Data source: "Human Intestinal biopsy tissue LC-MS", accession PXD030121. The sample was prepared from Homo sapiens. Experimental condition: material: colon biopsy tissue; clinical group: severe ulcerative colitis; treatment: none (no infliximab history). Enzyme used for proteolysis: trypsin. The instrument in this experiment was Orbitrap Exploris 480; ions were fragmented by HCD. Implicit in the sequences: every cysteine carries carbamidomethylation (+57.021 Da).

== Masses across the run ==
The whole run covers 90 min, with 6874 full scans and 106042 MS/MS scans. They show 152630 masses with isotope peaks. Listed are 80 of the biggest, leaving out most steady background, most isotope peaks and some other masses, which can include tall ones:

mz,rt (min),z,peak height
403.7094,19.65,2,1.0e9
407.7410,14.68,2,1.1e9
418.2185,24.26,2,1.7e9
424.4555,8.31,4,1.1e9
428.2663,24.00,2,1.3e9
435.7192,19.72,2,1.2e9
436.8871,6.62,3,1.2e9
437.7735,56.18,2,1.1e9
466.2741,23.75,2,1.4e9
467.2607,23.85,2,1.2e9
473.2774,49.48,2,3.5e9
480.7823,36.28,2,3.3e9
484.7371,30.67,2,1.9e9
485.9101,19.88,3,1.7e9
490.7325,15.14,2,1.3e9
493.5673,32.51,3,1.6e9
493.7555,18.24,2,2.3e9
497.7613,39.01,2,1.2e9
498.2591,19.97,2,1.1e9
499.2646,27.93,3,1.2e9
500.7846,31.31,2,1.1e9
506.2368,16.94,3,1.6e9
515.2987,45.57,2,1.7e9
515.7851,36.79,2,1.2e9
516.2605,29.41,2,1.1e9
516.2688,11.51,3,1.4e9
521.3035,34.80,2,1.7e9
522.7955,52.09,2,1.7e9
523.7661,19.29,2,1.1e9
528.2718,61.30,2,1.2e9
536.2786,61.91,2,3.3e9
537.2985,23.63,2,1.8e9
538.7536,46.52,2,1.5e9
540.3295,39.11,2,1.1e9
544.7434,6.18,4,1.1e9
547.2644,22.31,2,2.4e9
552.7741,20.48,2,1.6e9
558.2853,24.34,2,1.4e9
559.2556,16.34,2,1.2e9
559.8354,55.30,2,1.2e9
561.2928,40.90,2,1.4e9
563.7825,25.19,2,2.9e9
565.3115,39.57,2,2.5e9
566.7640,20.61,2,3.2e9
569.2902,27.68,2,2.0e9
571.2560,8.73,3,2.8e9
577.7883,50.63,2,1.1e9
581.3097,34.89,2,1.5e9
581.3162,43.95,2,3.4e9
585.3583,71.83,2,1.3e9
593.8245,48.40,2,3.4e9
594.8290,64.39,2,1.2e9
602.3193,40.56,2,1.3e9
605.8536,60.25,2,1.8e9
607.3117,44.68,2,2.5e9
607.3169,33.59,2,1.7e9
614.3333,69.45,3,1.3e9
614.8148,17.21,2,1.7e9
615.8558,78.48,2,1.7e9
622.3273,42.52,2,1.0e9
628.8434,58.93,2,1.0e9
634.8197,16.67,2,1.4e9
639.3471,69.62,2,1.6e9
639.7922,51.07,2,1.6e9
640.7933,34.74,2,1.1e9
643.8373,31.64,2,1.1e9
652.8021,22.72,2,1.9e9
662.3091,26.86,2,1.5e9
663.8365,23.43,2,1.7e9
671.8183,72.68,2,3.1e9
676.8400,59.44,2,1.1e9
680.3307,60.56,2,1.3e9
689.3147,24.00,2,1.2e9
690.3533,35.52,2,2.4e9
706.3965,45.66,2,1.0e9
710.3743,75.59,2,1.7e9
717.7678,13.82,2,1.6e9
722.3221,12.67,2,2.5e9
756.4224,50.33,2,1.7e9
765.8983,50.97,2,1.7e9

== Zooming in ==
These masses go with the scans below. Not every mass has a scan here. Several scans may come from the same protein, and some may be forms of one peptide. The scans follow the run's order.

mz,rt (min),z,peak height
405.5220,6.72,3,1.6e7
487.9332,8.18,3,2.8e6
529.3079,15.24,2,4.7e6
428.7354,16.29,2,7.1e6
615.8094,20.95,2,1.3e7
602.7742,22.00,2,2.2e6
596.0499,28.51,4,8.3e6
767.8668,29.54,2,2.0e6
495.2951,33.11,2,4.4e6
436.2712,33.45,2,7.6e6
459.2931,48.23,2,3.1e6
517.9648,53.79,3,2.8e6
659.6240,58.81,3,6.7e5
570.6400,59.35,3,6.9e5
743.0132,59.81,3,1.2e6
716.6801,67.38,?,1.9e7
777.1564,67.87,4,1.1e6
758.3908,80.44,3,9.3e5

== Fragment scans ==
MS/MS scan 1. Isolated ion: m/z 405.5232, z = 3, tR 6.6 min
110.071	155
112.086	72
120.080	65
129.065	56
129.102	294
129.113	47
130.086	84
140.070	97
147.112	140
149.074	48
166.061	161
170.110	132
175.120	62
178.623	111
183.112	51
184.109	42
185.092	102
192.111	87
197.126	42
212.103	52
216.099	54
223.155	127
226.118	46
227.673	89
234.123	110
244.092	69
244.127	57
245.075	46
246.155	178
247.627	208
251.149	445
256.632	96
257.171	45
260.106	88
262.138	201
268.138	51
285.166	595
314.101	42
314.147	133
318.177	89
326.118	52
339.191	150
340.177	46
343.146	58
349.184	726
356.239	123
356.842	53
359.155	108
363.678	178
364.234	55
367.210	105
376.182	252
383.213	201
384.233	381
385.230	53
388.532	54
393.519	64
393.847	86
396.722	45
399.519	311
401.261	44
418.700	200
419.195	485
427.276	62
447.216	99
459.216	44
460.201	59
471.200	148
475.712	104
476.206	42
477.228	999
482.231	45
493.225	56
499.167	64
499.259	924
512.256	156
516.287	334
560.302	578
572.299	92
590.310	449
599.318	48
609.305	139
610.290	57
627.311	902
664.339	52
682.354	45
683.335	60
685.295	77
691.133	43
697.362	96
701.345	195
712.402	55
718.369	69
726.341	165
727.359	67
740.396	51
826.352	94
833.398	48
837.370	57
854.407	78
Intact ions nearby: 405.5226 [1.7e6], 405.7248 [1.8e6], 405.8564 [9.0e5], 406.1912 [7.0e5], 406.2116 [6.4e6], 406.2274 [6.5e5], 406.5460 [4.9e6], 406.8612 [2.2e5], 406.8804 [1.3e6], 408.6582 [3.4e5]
Fragment assignments: immonium H (110.071), immonium R-NH3 (112.086), immonium R (129.113), y1 (175.120), y3++ (192.111), b2-H2O (212.103), y2 (246.155), y4-H2O++ (247.627), y4++ (256.632), y5++ (314.147), b3-H2O (343.146), y6++ (363.678), y3 (383.213), precursor-H2O+++ (399.519), y7-H2O++ (418.700), y7-NH3++ (419.195), b4-H2O (471.200), b8-H2O++ (476.206), y8++ (493.225), y4 (512.256), b6-H2O (685.295), y6 (726.341), y7-NH3 (837.370), y7 (854.407)
Interpretation: QTMQVDEHAR
Est. probability: 99%

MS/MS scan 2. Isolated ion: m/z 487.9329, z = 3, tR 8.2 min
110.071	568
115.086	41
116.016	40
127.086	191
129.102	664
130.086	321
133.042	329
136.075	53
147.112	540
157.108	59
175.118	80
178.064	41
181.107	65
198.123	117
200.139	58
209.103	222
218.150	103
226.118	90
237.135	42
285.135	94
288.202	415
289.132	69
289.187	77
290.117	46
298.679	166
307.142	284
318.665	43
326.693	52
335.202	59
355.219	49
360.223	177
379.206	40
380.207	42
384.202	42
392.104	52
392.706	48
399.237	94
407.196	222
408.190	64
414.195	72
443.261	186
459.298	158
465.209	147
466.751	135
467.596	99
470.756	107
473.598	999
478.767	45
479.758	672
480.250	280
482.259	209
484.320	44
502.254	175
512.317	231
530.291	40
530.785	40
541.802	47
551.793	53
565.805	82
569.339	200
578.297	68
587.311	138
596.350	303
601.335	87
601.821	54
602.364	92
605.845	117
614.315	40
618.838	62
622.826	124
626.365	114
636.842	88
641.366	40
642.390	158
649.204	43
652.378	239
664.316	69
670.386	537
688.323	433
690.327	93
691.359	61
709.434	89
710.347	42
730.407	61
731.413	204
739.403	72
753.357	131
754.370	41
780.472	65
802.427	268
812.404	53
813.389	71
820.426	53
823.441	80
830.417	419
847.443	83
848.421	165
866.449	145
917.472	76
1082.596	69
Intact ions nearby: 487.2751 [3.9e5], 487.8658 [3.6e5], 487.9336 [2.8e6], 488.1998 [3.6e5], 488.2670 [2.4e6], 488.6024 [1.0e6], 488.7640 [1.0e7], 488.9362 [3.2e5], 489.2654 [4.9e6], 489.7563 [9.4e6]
Fragment assignments: immonium H (110.071), y1-H2O (129.102), y1-NH3 (130.086), y1 (147.112), a2 (181.107), y2-H2O (200.139), b2 (209.103), y2 (218.150), y3 (289.187), y6++ (298.679), y7++ (355.219), y4 (360.223), internal HVAA (379.206), b3 (380.207), y5 (459.298), precursor-NH3+++ (482.259), b10++ (502.254), y12++ (541.802), b11++ (551.793), b12-H2O++ (578.297), b12++ (587.311), y6 (596.350), b13-NH3++ (614.315), y13-NH3++ (618.838), b13++ (622.826), b7-H2O (664.316), y7 (709.434), b8 (753.357), y8 (780.472), b9 (866.449), y12 (1082.596)
Interpretation: HAK(carb)SGGTALHVAAAK
Est. probability: 70%
Runners-up: (carb)-HAKSGGTALHVAAAK - 20%
The fragments leave the site open.

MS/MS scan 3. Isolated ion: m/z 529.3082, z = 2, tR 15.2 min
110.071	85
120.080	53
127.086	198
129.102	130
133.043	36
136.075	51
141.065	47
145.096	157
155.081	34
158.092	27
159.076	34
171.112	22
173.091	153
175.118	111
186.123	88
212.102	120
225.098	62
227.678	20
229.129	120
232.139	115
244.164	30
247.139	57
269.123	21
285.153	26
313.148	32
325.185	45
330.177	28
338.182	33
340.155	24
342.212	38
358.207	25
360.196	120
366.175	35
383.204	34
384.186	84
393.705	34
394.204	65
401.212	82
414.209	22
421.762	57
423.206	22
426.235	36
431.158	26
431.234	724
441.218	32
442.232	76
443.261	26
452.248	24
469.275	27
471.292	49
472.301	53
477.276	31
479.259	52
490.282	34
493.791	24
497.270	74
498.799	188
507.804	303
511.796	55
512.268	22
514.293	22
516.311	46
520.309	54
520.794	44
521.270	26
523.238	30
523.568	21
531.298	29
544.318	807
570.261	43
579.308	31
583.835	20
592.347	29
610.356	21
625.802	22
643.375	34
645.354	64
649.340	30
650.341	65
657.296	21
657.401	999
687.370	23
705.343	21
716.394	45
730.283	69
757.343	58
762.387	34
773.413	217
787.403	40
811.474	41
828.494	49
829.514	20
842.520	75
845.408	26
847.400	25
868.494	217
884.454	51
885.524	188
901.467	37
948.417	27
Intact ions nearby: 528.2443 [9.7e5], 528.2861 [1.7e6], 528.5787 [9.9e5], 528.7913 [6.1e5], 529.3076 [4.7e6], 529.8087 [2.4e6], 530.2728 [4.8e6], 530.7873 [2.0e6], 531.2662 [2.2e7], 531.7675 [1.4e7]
Fragment assignments: internal TG-H2O (141.065), a2 (145.096), b2-H2O (155.081), y1-NH3 (158.092), internal TG (159.076), b2 (173.091), y1 (175.118), b3-H2O (212.102), internal GK(carb) (229.129), y2 (232.139), internal TGK(carb) (330.177), internal GK(carb)L (342.212), y3 (360.196), b4-H2O (383.204), b4-NH3 (384.186), b4 (401.212), y4-NH3 (414.209), y4 (431.234), y8++ (443.261), y9++ (493.791), b5-NH3 (497.270), b5 (514.293), precursor-NH3++ (520.794), y5 (544.318), b6-NH3 (610.356), y6 (657.401), y7-NH3 (811.474), y7 (828.494), y8-NH3 (868.494), y8 (885.524)
Interpretation: ATGK(carb)LIAQGR
Est. probability: 90%

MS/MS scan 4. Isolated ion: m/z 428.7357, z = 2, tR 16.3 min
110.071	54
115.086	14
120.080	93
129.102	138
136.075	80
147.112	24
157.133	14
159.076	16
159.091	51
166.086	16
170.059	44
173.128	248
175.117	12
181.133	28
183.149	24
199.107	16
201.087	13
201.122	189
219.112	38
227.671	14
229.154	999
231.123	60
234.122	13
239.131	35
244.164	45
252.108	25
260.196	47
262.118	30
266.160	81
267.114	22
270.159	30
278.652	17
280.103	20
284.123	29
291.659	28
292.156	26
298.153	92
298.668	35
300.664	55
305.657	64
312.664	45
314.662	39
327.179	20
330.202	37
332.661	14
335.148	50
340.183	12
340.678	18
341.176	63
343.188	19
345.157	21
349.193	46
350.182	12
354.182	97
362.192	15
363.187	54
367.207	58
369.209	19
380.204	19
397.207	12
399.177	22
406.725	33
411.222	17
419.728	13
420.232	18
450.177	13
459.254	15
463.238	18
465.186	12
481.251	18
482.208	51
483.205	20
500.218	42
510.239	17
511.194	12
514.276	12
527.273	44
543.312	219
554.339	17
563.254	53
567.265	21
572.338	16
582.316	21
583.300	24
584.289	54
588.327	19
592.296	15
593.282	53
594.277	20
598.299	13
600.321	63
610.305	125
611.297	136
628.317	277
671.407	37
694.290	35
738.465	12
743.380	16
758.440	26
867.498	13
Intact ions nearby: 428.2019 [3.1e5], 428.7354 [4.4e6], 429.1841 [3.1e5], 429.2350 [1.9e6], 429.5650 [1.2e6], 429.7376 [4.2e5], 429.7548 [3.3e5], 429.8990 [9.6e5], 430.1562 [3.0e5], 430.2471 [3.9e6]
Fragment assignments: immonium H (110.071), immonium F (120.080), internal TP (199.107), y2 (229.154), internal NF-CO (234.122), internal HN (252.108), internal NF (262.118), b2 (266.160), b5-H2O++ (305.657), b5++ (314.662), y3 (330.202), b6-H2O++ (354.182), b3-H2O (362.192), b6++ (363.187), b3 (380.204), internal HNF (399.177), precursor-H2O++ (419.728), y4-H2O (459.254), b4-NH3 (510.239), b4 (527.273), a5 (600.321), b5-H2O (610.305), b5-NH3 (611.297), b5 (628.317)
Interpretation: KHNFTPL
Est. probability: 90%

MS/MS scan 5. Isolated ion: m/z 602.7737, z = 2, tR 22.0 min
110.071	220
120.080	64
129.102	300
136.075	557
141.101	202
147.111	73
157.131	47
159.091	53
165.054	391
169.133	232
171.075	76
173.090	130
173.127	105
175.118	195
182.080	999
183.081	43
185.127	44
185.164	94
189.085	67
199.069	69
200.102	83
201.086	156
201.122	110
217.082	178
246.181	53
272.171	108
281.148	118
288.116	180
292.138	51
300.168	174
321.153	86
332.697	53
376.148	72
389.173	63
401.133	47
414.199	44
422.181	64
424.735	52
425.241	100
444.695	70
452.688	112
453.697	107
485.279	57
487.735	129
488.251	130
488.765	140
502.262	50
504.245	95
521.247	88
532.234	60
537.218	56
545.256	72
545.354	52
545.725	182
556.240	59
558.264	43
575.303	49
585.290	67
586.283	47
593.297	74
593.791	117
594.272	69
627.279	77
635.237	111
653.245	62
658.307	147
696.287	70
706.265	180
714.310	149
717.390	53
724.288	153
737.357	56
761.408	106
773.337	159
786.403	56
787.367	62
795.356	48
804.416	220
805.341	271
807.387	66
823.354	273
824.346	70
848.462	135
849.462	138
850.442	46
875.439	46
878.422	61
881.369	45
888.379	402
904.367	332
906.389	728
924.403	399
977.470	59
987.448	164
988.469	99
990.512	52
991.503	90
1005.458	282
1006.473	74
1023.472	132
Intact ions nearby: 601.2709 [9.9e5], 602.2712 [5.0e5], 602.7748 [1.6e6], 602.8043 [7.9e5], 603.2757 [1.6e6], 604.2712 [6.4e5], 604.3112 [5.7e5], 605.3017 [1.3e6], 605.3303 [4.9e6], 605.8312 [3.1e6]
Fragment assignments: immonium H (110.071), immonium Y (136.075), y1 (182.080), a2 (189.085), b2-H2O (199.069), b2 (217.082), y2 (281.148), b4-H2O (401.133), b9-H2O++ (453.697), b6-H2O (635.237), b6 (653.245), a7 (696.287), b7 (724.288), y7 (786.403), a8 (795.356), b8-H2O (805.341), b8 (823.354), b9-H2O (906.389), b9 (924.403), y9 (988.469), b10-H2O (1005.458), b10 (1023.472)
Interpretation: ESDSPHAVTVY
Est. probability: 99%

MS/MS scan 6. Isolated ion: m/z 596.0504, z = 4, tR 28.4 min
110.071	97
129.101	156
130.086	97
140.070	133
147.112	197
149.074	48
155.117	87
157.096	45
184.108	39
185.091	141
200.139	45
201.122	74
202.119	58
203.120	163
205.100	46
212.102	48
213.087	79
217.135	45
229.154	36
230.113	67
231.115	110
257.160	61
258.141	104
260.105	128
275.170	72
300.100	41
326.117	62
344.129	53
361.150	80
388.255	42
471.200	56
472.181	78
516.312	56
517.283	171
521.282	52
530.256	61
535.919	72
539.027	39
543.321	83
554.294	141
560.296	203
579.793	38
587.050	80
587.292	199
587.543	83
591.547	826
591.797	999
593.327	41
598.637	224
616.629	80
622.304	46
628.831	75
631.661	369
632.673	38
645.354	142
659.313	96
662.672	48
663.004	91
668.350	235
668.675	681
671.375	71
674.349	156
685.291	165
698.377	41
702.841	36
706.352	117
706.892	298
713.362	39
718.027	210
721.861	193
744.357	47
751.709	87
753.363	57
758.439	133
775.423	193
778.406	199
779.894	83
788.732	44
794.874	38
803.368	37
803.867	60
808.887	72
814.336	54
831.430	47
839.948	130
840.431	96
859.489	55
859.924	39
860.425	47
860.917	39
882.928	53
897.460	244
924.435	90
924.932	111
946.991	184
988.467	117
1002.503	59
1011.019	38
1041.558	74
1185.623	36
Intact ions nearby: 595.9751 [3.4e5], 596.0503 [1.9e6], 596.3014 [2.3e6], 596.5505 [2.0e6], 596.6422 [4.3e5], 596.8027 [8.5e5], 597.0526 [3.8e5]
Compared with scan 1, this peptide measures about 1166.62 Da heavier. Moved by the same mass, divided by the ion's charge: scan 1's y3++ to 775.423 (y13++ here), y4++ to 839.948 (y14++ here), y5++ to 897.460 (y15++ here), y6++ to 946.991 (y16++ here).
Fragment assignments: immonium H (110.071), y1-H2O (129.101), y1-NH3 (130.086), y1 (147.112), a2 (202.119), b2-H2O (212.102), b2-NH3 (213.087), b2 (230.113), y2-H2O (257.160), y2-NH3 (258.141), internal MQ (260.105), y2 (275.170), b3-NH3 (344.129), b3 (361.150), y3 (388.255), b4-H2O (471.200), b4-NH3 (472.181), y4 (516.312), y13+++ (517.283), y14+++ (560.296), precursor-H2O++++ (591.547), precursor-NH3++++ (591.797), y10++ (593.327), y15+++ (598.637), y16+++ (631.661), y5 (645.354), y11++ (671.375), y17+++ (674.349), b6-H2O (685.291), y12-NH3++ (698.377), y12++ (706.892), y18+++ (718.027), y19+++ (751.709), y6 (758.439), y13++ (775.423), b14-H2O++ (803.368), b14-NH3++ (803.867), b7-H2O (814.336), y14-NH3++ (831.430), y14++ (839.948), y7 (859.489), b15-H2O++ (859.924), b15-H2O++ isotope (860.425), y15++ (897.460), b16-H2O++ (924.435), b16-NH3++ (924.932), y16++ (946.991), b17-H2O++ (988.467), y17-NH3++ (1002.503), y17++ (1011.019)
Interpretation: QTMQVDEHARPQTTLEQLQK
Est. probability: 99%

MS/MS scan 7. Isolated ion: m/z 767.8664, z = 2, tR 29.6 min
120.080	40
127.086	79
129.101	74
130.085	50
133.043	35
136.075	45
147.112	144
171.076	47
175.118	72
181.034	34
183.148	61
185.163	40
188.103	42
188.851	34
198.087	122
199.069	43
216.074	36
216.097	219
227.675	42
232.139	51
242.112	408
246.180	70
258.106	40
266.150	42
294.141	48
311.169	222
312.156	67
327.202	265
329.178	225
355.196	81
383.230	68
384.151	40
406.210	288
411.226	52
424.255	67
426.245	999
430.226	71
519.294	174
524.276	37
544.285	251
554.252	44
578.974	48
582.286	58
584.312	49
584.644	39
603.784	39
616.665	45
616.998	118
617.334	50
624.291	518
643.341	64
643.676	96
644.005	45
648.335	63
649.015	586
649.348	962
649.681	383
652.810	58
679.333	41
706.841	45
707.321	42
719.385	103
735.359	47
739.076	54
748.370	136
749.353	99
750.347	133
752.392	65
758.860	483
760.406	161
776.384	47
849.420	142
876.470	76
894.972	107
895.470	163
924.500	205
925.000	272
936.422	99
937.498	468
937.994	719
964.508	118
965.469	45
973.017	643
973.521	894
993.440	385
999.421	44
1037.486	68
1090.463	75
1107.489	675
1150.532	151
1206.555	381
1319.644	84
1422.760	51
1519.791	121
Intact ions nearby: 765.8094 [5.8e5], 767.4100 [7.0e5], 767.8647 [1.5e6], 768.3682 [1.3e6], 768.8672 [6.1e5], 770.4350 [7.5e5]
Fragment assignments: y1-H2O (129.101), y1-NH3 (130.085), immonium C(cam) (133.043), y1 (147.112), a2 (188.103), b2-H2O (198.087), b2-NH3 (199.069), b2 (216.097), y2 (246.180), b3-H2O (311.169), b3-NH3 (312.156), internal IVN (327.202), b3 (329.178), y3 (406.210), b4-NH3 (411.226), y4 (519.294), b5-H2O (524.276), y9++ (554.252), b6-NH3 (582.286), y10++ (603.784), y5 (648.335), precursor-H2O++ (758.860), y7 (936.422), y8 (993.440), b9-NH3 (999.421), y9-NH3 (1090.463), y9 (1107.489), y10 (1206.555), y11 (1319.644)
Interpretation: QSIVNGCQEICVK
Est. probability: 99%

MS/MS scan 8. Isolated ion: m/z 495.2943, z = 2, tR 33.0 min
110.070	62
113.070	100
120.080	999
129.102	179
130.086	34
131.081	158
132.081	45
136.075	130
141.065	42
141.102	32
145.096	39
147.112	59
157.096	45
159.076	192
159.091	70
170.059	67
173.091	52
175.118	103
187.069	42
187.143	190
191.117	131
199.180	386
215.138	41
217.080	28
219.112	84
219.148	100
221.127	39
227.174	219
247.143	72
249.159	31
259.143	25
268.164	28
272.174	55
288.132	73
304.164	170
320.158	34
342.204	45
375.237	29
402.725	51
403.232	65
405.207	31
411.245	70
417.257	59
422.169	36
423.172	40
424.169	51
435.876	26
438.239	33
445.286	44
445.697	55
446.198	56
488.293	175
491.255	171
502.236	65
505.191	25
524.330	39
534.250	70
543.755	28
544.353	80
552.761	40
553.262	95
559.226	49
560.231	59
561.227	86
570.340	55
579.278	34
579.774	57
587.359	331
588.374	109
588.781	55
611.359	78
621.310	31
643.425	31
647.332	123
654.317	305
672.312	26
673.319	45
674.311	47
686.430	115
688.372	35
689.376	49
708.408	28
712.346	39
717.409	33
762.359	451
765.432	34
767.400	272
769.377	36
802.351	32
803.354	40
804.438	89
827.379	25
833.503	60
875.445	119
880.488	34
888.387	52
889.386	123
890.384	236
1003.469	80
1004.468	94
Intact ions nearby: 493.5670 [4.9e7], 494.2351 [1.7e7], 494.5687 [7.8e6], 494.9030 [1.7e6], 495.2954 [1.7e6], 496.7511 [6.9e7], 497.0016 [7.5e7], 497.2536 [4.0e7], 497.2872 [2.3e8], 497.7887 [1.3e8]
Fragment assignments: immonium F (120.080), a2 (129.102), b2 (157.096), y1 (175.118), b3 (304.164), a4 (375.237), b4 (403.232), y3 (417.257), y4 (488.293), y5-NH3 (570.340), y5 (587.359), y6 (686.430), y7 (833.503)
Interpretation: GVFVVAAK(carb)R
Est. probability: 90%

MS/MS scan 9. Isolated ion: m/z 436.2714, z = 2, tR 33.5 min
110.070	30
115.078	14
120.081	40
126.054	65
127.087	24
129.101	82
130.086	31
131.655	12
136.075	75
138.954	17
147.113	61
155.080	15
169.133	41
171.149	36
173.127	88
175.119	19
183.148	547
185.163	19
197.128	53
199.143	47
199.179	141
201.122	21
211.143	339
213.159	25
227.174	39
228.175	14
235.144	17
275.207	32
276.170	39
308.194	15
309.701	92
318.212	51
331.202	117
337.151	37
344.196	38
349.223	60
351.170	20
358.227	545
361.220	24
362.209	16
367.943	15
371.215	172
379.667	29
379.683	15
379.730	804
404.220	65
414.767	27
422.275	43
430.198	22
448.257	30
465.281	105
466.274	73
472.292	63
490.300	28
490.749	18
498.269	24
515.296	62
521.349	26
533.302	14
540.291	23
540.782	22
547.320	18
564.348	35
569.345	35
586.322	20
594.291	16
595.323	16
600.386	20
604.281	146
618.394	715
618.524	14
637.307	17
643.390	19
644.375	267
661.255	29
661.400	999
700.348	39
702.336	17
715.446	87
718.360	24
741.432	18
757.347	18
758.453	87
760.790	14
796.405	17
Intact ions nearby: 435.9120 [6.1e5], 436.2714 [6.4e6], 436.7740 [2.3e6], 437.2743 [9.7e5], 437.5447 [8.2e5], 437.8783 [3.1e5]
Fragment assignments: immonium F (120.081), y1-H2O (129.101), y1-NH3 (130.086), y1 (147.113), internal PV-CO (169.133), a2 (183.148), internal PV (197.128), b2 (211.143), b3 (308.194), y2 (318.212), y5++ (331.202), internal PVF (344.196), y6-NH3++ (371.215), y6++ (379.730), y3-NH3 (448.257), y3 (465.281), internal PVFK(carb) (515.296), y4-NH3 (547.320), y4 (564.348), y5-NH3 (644.375), y5 (661.400), y6-NH3 (741.432), y6 (758.453)
Interpretation: LPPVFK(carb)K
Est. probability: 90%

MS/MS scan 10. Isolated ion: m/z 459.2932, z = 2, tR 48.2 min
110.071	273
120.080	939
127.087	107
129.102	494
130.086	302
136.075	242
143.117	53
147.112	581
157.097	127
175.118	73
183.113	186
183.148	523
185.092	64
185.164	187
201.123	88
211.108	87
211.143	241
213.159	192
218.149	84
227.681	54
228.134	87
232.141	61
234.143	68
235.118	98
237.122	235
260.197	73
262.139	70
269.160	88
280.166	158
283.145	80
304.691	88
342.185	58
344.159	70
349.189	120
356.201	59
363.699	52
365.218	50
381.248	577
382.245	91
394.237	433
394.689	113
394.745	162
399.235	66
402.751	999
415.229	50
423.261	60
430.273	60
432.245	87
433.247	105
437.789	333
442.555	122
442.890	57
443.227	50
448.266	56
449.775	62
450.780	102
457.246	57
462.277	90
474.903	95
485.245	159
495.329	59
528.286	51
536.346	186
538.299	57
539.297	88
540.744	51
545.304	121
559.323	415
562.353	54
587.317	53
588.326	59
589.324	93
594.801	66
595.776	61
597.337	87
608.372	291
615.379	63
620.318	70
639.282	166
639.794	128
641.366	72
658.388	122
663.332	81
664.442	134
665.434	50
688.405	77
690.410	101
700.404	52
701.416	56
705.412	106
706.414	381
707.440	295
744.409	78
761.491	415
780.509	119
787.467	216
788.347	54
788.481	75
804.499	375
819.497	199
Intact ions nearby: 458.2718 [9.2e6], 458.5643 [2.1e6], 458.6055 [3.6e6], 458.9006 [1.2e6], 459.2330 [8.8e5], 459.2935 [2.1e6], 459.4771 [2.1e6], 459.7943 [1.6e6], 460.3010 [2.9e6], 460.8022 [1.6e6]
Fragment assignments: y1-H2O (129.102), y1-NH3 (130.086), immonium Y (136.075), y1 (147.112), a2 (183.148), b2 (211.143), y2 (260.197), b3-NH3 (365.218), b3 (382.245), y6-NH3++ (394.237), y6++ (402.751), y3 (423.261), precursor-NH3++ (450.780), b4 (495.329), y4 (536.346), internal PK(carb)LY (545.304), b5-NH3 (641.366), b5 (658.388), y5-NH3 (690.410), y5 (707.440), y6-NH3 (787.467), y6 (804.499)
Interpretation: LPK(carb)LYLK
Est. probability: 75%
Runners-up: (carb)-LPKLYLK - 15%
The fragments leave the site open.

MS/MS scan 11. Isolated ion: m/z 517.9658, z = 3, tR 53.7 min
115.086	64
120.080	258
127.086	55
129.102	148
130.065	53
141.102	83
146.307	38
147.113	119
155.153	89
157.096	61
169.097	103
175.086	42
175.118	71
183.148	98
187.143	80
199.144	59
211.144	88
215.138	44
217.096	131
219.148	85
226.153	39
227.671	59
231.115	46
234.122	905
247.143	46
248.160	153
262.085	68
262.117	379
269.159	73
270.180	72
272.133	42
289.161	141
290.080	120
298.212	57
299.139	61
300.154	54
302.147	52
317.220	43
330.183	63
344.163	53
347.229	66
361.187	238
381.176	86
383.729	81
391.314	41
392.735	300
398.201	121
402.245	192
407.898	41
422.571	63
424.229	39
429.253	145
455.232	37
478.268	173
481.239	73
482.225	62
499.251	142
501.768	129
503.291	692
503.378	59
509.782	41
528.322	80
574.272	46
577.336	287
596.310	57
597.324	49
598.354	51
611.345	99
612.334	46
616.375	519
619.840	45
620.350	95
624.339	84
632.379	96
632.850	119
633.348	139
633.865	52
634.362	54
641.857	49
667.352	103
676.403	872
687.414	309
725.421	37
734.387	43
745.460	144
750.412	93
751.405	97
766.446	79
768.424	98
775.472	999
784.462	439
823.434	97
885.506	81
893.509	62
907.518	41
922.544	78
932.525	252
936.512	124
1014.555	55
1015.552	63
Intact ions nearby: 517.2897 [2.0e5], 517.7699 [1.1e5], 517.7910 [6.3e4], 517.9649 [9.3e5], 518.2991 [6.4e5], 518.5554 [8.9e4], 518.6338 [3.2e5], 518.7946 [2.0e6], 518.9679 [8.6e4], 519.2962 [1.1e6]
Fragment assignments: a2 (129.102), b2 (157.096), y1 (175.118), b3 (270.180), y2-NH3 (272.133), y2 (289.161), y7-H2O++ (383.729), y7++ (392.735), internal PK(carb)E (398.201), y3 (402.245), internal PK(carb)ET (499.251), y4 (503.291), y5 (616.375), y11-H2O++ (632.850), y11-NH3++ (633.348), y11++ (641.857), y6 (687.414), b7-H2O (750.412), y7-H2O (766.446), b7 (768.424), y7 (784.462), y8 (885.506), b9 (936.512), y9 (1014.555), y9 isotope (1015.552)
Interpretation: VGIPK(carb)ETPALTINR
Est. probability: 85%

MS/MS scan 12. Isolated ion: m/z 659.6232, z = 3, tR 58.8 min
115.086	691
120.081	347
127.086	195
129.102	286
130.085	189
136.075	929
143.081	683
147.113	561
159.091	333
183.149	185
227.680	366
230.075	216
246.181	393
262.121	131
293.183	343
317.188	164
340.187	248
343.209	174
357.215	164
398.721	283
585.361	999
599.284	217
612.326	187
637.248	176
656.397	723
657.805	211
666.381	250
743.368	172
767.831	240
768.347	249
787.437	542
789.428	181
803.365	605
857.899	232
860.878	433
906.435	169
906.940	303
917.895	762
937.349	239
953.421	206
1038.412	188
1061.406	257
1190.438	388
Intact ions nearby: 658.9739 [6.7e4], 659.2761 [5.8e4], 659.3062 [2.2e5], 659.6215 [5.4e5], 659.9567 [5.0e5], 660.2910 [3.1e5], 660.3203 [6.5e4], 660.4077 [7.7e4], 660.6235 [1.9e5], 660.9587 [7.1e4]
Fragment assignments: a2 (115.086), immonium F (120.081), y1-H2O (129.102), y1-NH3 (130.085), immonium Y (136.075), b2 (143.081), y1 (147.113), internal ND (230.075), y2 (246.181), y5++ (293.183), internal PIE (340.187), y3-H2O (357.215), y5 (585.361), y6 (656.397), y11++ (657.805), y7 (787.437), y14++ (803.365), y15++ (860.878), y16++ (917.895), y17++ (953.421), b10 (1061.406), b11 (1190.438)
Interpretation: AANDAGYFNDEMAPIEVK and a sodium ion in place of a proton (+21.982 Da), position not fixed by the fragments
Est. probability: 90%

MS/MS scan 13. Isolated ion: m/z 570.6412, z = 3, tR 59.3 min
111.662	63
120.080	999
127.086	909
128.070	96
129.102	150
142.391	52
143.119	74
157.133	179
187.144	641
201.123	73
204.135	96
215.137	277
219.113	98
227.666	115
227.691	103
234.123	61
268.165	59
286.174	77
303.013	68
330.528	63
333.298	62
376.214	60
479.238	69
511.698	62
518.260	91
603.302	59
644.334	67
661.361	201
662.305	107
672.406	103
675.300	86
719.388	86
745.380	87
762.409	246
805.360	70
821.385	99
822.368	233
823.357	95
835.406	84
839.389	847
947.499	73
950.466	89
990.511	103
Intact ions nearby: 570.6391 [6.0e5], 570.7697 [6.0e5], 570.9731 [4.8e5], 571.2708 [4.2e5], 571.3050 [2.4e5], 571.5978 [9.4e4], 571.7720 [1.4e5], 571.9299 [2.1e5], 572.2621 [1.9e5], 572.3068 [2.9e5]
Fragment assignments: immonium F (120.080), y1-H2O (129.102), a2 (187.144), y2 (204.135), b2 (215.137), internal AF (219.113), b3-H2O (268.165), b3 (286.174), y4 (376.214), b6-H2O (603.302), y6-NH3 (644.334), y6 (661.361), y7-NH3 (745.380), y7 (762.409), b8 (835.406), y9 (990.511)
Interpretation: TLAFTSVDLTNK(carb)ATGK
Est. probability: 90%

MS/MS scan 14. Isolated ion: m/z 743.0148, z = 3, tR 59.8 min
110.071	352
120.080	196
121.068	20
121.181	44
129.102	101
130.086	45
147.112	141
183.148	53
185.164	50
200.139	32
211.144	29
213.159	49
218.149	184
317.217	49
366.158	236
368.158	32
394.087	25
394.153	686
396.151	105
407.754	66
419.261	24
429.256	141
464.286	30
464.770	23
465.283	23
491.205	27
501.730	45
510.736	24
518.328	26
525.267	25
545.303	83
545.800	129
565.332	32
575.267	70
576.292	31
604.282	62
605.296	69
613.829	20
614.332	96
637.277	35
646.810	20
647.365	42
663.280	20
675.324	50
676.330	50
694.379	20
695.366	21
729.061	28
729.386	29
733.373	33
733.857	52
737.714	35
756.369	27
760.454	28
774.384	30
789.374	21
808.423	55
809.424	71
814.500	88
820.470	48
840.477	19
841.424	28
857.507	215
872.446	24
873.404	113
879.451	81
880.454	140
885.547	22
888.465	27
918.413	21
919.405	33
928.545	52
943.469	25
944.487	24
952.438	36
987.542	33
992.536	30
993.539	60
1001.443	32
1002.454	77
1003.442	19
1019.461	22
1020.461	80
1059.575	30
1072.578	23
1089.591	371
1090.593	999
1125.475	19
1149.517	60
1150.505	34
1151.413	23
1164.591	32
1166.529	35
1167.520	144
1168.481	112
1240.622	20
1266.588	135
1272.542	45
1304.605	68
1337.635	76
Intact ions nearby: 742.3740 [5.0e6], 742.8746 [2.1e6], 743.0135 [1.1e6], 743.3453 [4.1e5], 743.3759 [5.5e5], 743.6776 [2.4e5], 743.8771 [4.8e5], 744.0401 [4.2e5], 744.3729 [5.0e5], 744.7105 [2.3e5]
Fragment assignments: immonium F (120.080), y1-H2O (129.102), y1-NH3 (130.086), y1 (147.112), y3 (419.261), y7++ (429.256), y8++ (464.770), y4 (518.328), y5 (647.365), b7 (663.280), y6 (760.454), y7-NH3 (840.477), y7 (857.507), y8 (928.545), y9 (1059.575), b11-NH3 (1151.413)
Interpretation: AANDAGYFNDEMAPIEVK(carb)TK
Est. probability: 30%
Runners-up: AANDAGYFNDEMAPIEVKTK(carb) - 10%
The fragments leave the site open.

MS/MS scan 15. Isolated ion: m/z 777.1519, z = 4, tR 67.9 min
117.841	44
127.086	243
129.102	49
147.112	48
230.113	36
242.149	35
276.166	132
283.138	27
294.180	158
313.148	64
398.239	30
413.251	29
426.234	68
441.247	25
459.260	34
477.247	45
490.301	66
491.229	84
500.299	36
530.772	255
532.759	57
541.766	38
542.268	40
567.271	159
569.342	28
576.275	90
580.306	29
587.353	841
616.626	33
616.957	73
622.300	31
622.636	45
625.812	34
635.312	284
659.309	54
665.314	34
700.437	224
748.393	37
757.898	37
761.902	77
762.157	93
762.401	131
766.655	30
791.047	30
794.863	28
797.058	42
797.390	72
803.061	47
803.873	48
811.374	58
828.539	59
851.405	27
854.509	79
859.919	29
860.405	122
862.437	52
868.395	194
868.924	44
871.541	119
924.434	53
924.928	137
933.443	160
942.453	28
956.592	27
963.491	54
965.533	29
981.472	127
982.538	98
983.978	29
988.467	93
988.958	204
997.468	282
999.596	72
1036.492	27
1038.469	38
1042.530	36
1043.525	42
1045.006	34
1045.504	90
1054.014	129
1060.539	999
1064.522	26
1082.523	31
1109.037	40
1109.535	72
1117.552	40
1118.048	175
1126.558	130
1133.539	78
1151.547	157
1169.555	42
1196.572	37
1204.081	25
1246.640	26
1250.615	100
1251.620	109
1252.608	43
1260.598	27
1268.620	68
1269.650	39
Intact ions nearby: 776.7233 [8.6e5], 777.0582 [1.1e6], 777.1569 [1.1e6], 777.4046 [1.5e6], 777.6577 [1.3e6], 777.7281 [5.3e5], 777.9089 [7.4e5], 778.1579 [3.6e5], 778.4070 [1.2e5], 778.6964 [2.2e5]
Fragment assignments: y1-H2O (129.102), y1 (147.112), b2 (230.113), y2 (294.180), internal LQK(carb) (413.251), internal PPVF (441.247), y4 (490.301), y8++ (500.299), y5 (587.353), b16+++ (622.636), b17+++ (665.314), y6 (700.437), b14-NH3++ (803.873), y7-NH3 (854.509), b15-H2O++ (859.919), b15-NH3++ (860.405), b15++ (868.924), y7 (871.541), b16-H2O++ (924.434), b16-NH3++ (924.928), b16++ (933.443), b17-H2O++ (988.467), b17-NH3++ (988.958), b17++ (997.468), y8 (999.596), b18-H2O++ (1045.006), b18-NH3++ (1045.504), b18++ (1054.014), b19-H2O++ (1109.037), b19-NH3++ (1109.535), b19++ (1118.048), b21-NH3++ (1251.620)
Interpretation: QTMQVDEHARPQTTLEQLQK(carb)LPPVFK
Est. probability: 40%

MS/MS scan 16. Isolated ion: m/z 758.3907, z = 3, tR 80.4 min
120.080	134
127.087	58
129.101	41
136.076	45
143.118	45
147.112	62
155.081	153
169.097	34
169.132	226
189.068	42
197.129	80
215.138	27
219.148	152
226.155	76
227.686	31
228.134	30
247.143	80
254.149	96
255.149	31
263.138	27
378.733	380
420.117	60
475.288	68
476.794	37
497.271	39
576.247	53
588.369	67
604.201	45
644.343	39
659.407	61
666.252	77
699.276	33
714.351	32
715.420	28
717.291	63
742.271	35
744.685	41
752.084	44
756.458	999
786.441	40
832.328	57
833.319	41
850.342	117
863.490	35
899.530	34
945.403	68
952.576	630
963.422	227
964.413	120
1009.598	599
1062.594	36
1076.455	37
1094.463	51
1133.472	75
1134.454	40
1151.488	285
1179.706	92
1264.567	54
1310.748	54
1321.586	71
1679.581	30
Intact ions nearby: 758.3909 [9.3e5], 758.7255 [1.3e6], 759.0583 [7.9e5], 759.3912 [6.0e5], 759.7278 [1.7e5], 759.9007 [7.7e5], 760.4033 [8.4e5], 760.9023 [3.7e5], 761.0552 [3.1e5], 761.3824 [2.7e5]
Fragment assignments: immonium F (120.080), internal GP-CO (127.087), y1-H2O (129.101), y1 (147.112), internal GP (155.081), internal PA (169.097), internal PV-CO (169.132), internal MG (189.068), internal PV (197.129), a2 (219.148), internal GIG (228.134), b2 (247.143), internal GPV (254.149), y8++ (378.733), internal SGCD (420.117), y5 (475.288), y10++ (476.794), internal PAISGA (497.271), y6 (588.369), y7 (659.407), b6 (666.252), y8 (756.458), b8-H2O (832.328), b8 (850.342), b9-H2O (945.403), y10 (952.576), b9 (963.422), y11 (1009.598), b10-H2O (1076.455), b10 (1094.463), b11-H2O (1133.472), b11 (1151.488), y13 (1179.706), b12 (1264.567), y14 (1310.748), b13 (1321.586)
Interpretation: FVSGCDPSIMGIGPVPAISGALK
Est. probability: 99%

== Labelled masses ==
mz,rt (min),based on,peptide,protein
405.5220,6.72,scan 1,QTMQVDEHAR,ACAA2
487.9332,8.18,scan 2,HAK(carb)SGGTALHVAAAK (site uncertain),PPP1R12A
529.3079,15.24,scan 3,ATGK(carb)LIAQGR,ACOT13
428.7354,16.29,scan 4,KHNFTPL,ACAA2
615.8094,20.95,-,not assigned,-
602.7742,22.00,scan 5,ESDSPHAVTVY,ERLEC1
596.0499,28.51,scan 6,QTMQVDEHARPQTTLEQLQK,ACAA2
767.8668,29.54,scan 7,QSIVNGCQEICVK,ACAA2
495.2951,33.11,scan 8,GVFVVAAK(carb)R,ACAA2
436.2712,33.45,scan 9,LPPVFK(carb)K,ACAA2
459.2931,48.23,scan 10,LPK(carb)LYLK (site uncertain),SERPINF2
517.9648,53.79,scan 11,VGIPK(carb)ETPALTINR,ACAA2
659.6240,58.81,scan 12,AANDAGYFNDEMAPIEVK + a sodium ion in place of a proton (+21.982 Da) (site open),ACAA2
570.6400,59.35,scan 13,TLAFTSVDLTNK(carb)ATGK,ACOT13
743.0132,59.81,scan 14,AANDAGYFNDEMAPIEVK(carb)TK (only a guess),"ACAA2, if the peptide is right"
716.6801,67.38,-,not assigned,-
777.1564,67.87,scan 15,QTMQVDEHARPQTTLEQLQK(carb)LPPVFK (only a guess),"ACAA2, if the peptide is right"
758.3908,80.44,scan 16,FVSGCDPSIMGIGPVPAISGALK,ACAA2

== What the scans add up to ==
- Scans 1, 4, 6, 7, 8, 9, 11, 12 and 16: 9 peptides of 3-ketoacyl-CoA thiolase, mitochondrial (ACAA2, P42765). These scans cover residues 6-14, 77-90, 97-109, 192-209, 215-241, 270-276 and 283-305 of its 397 residues. Scans 14 and 15 may belong here too.
- Scans 3 and 13: 2 peptides of Acyl-coenzyme A thioesterase 13 (ACOT13, Q9NPJ3). These scans cover residues 112-133 of its 140 residues.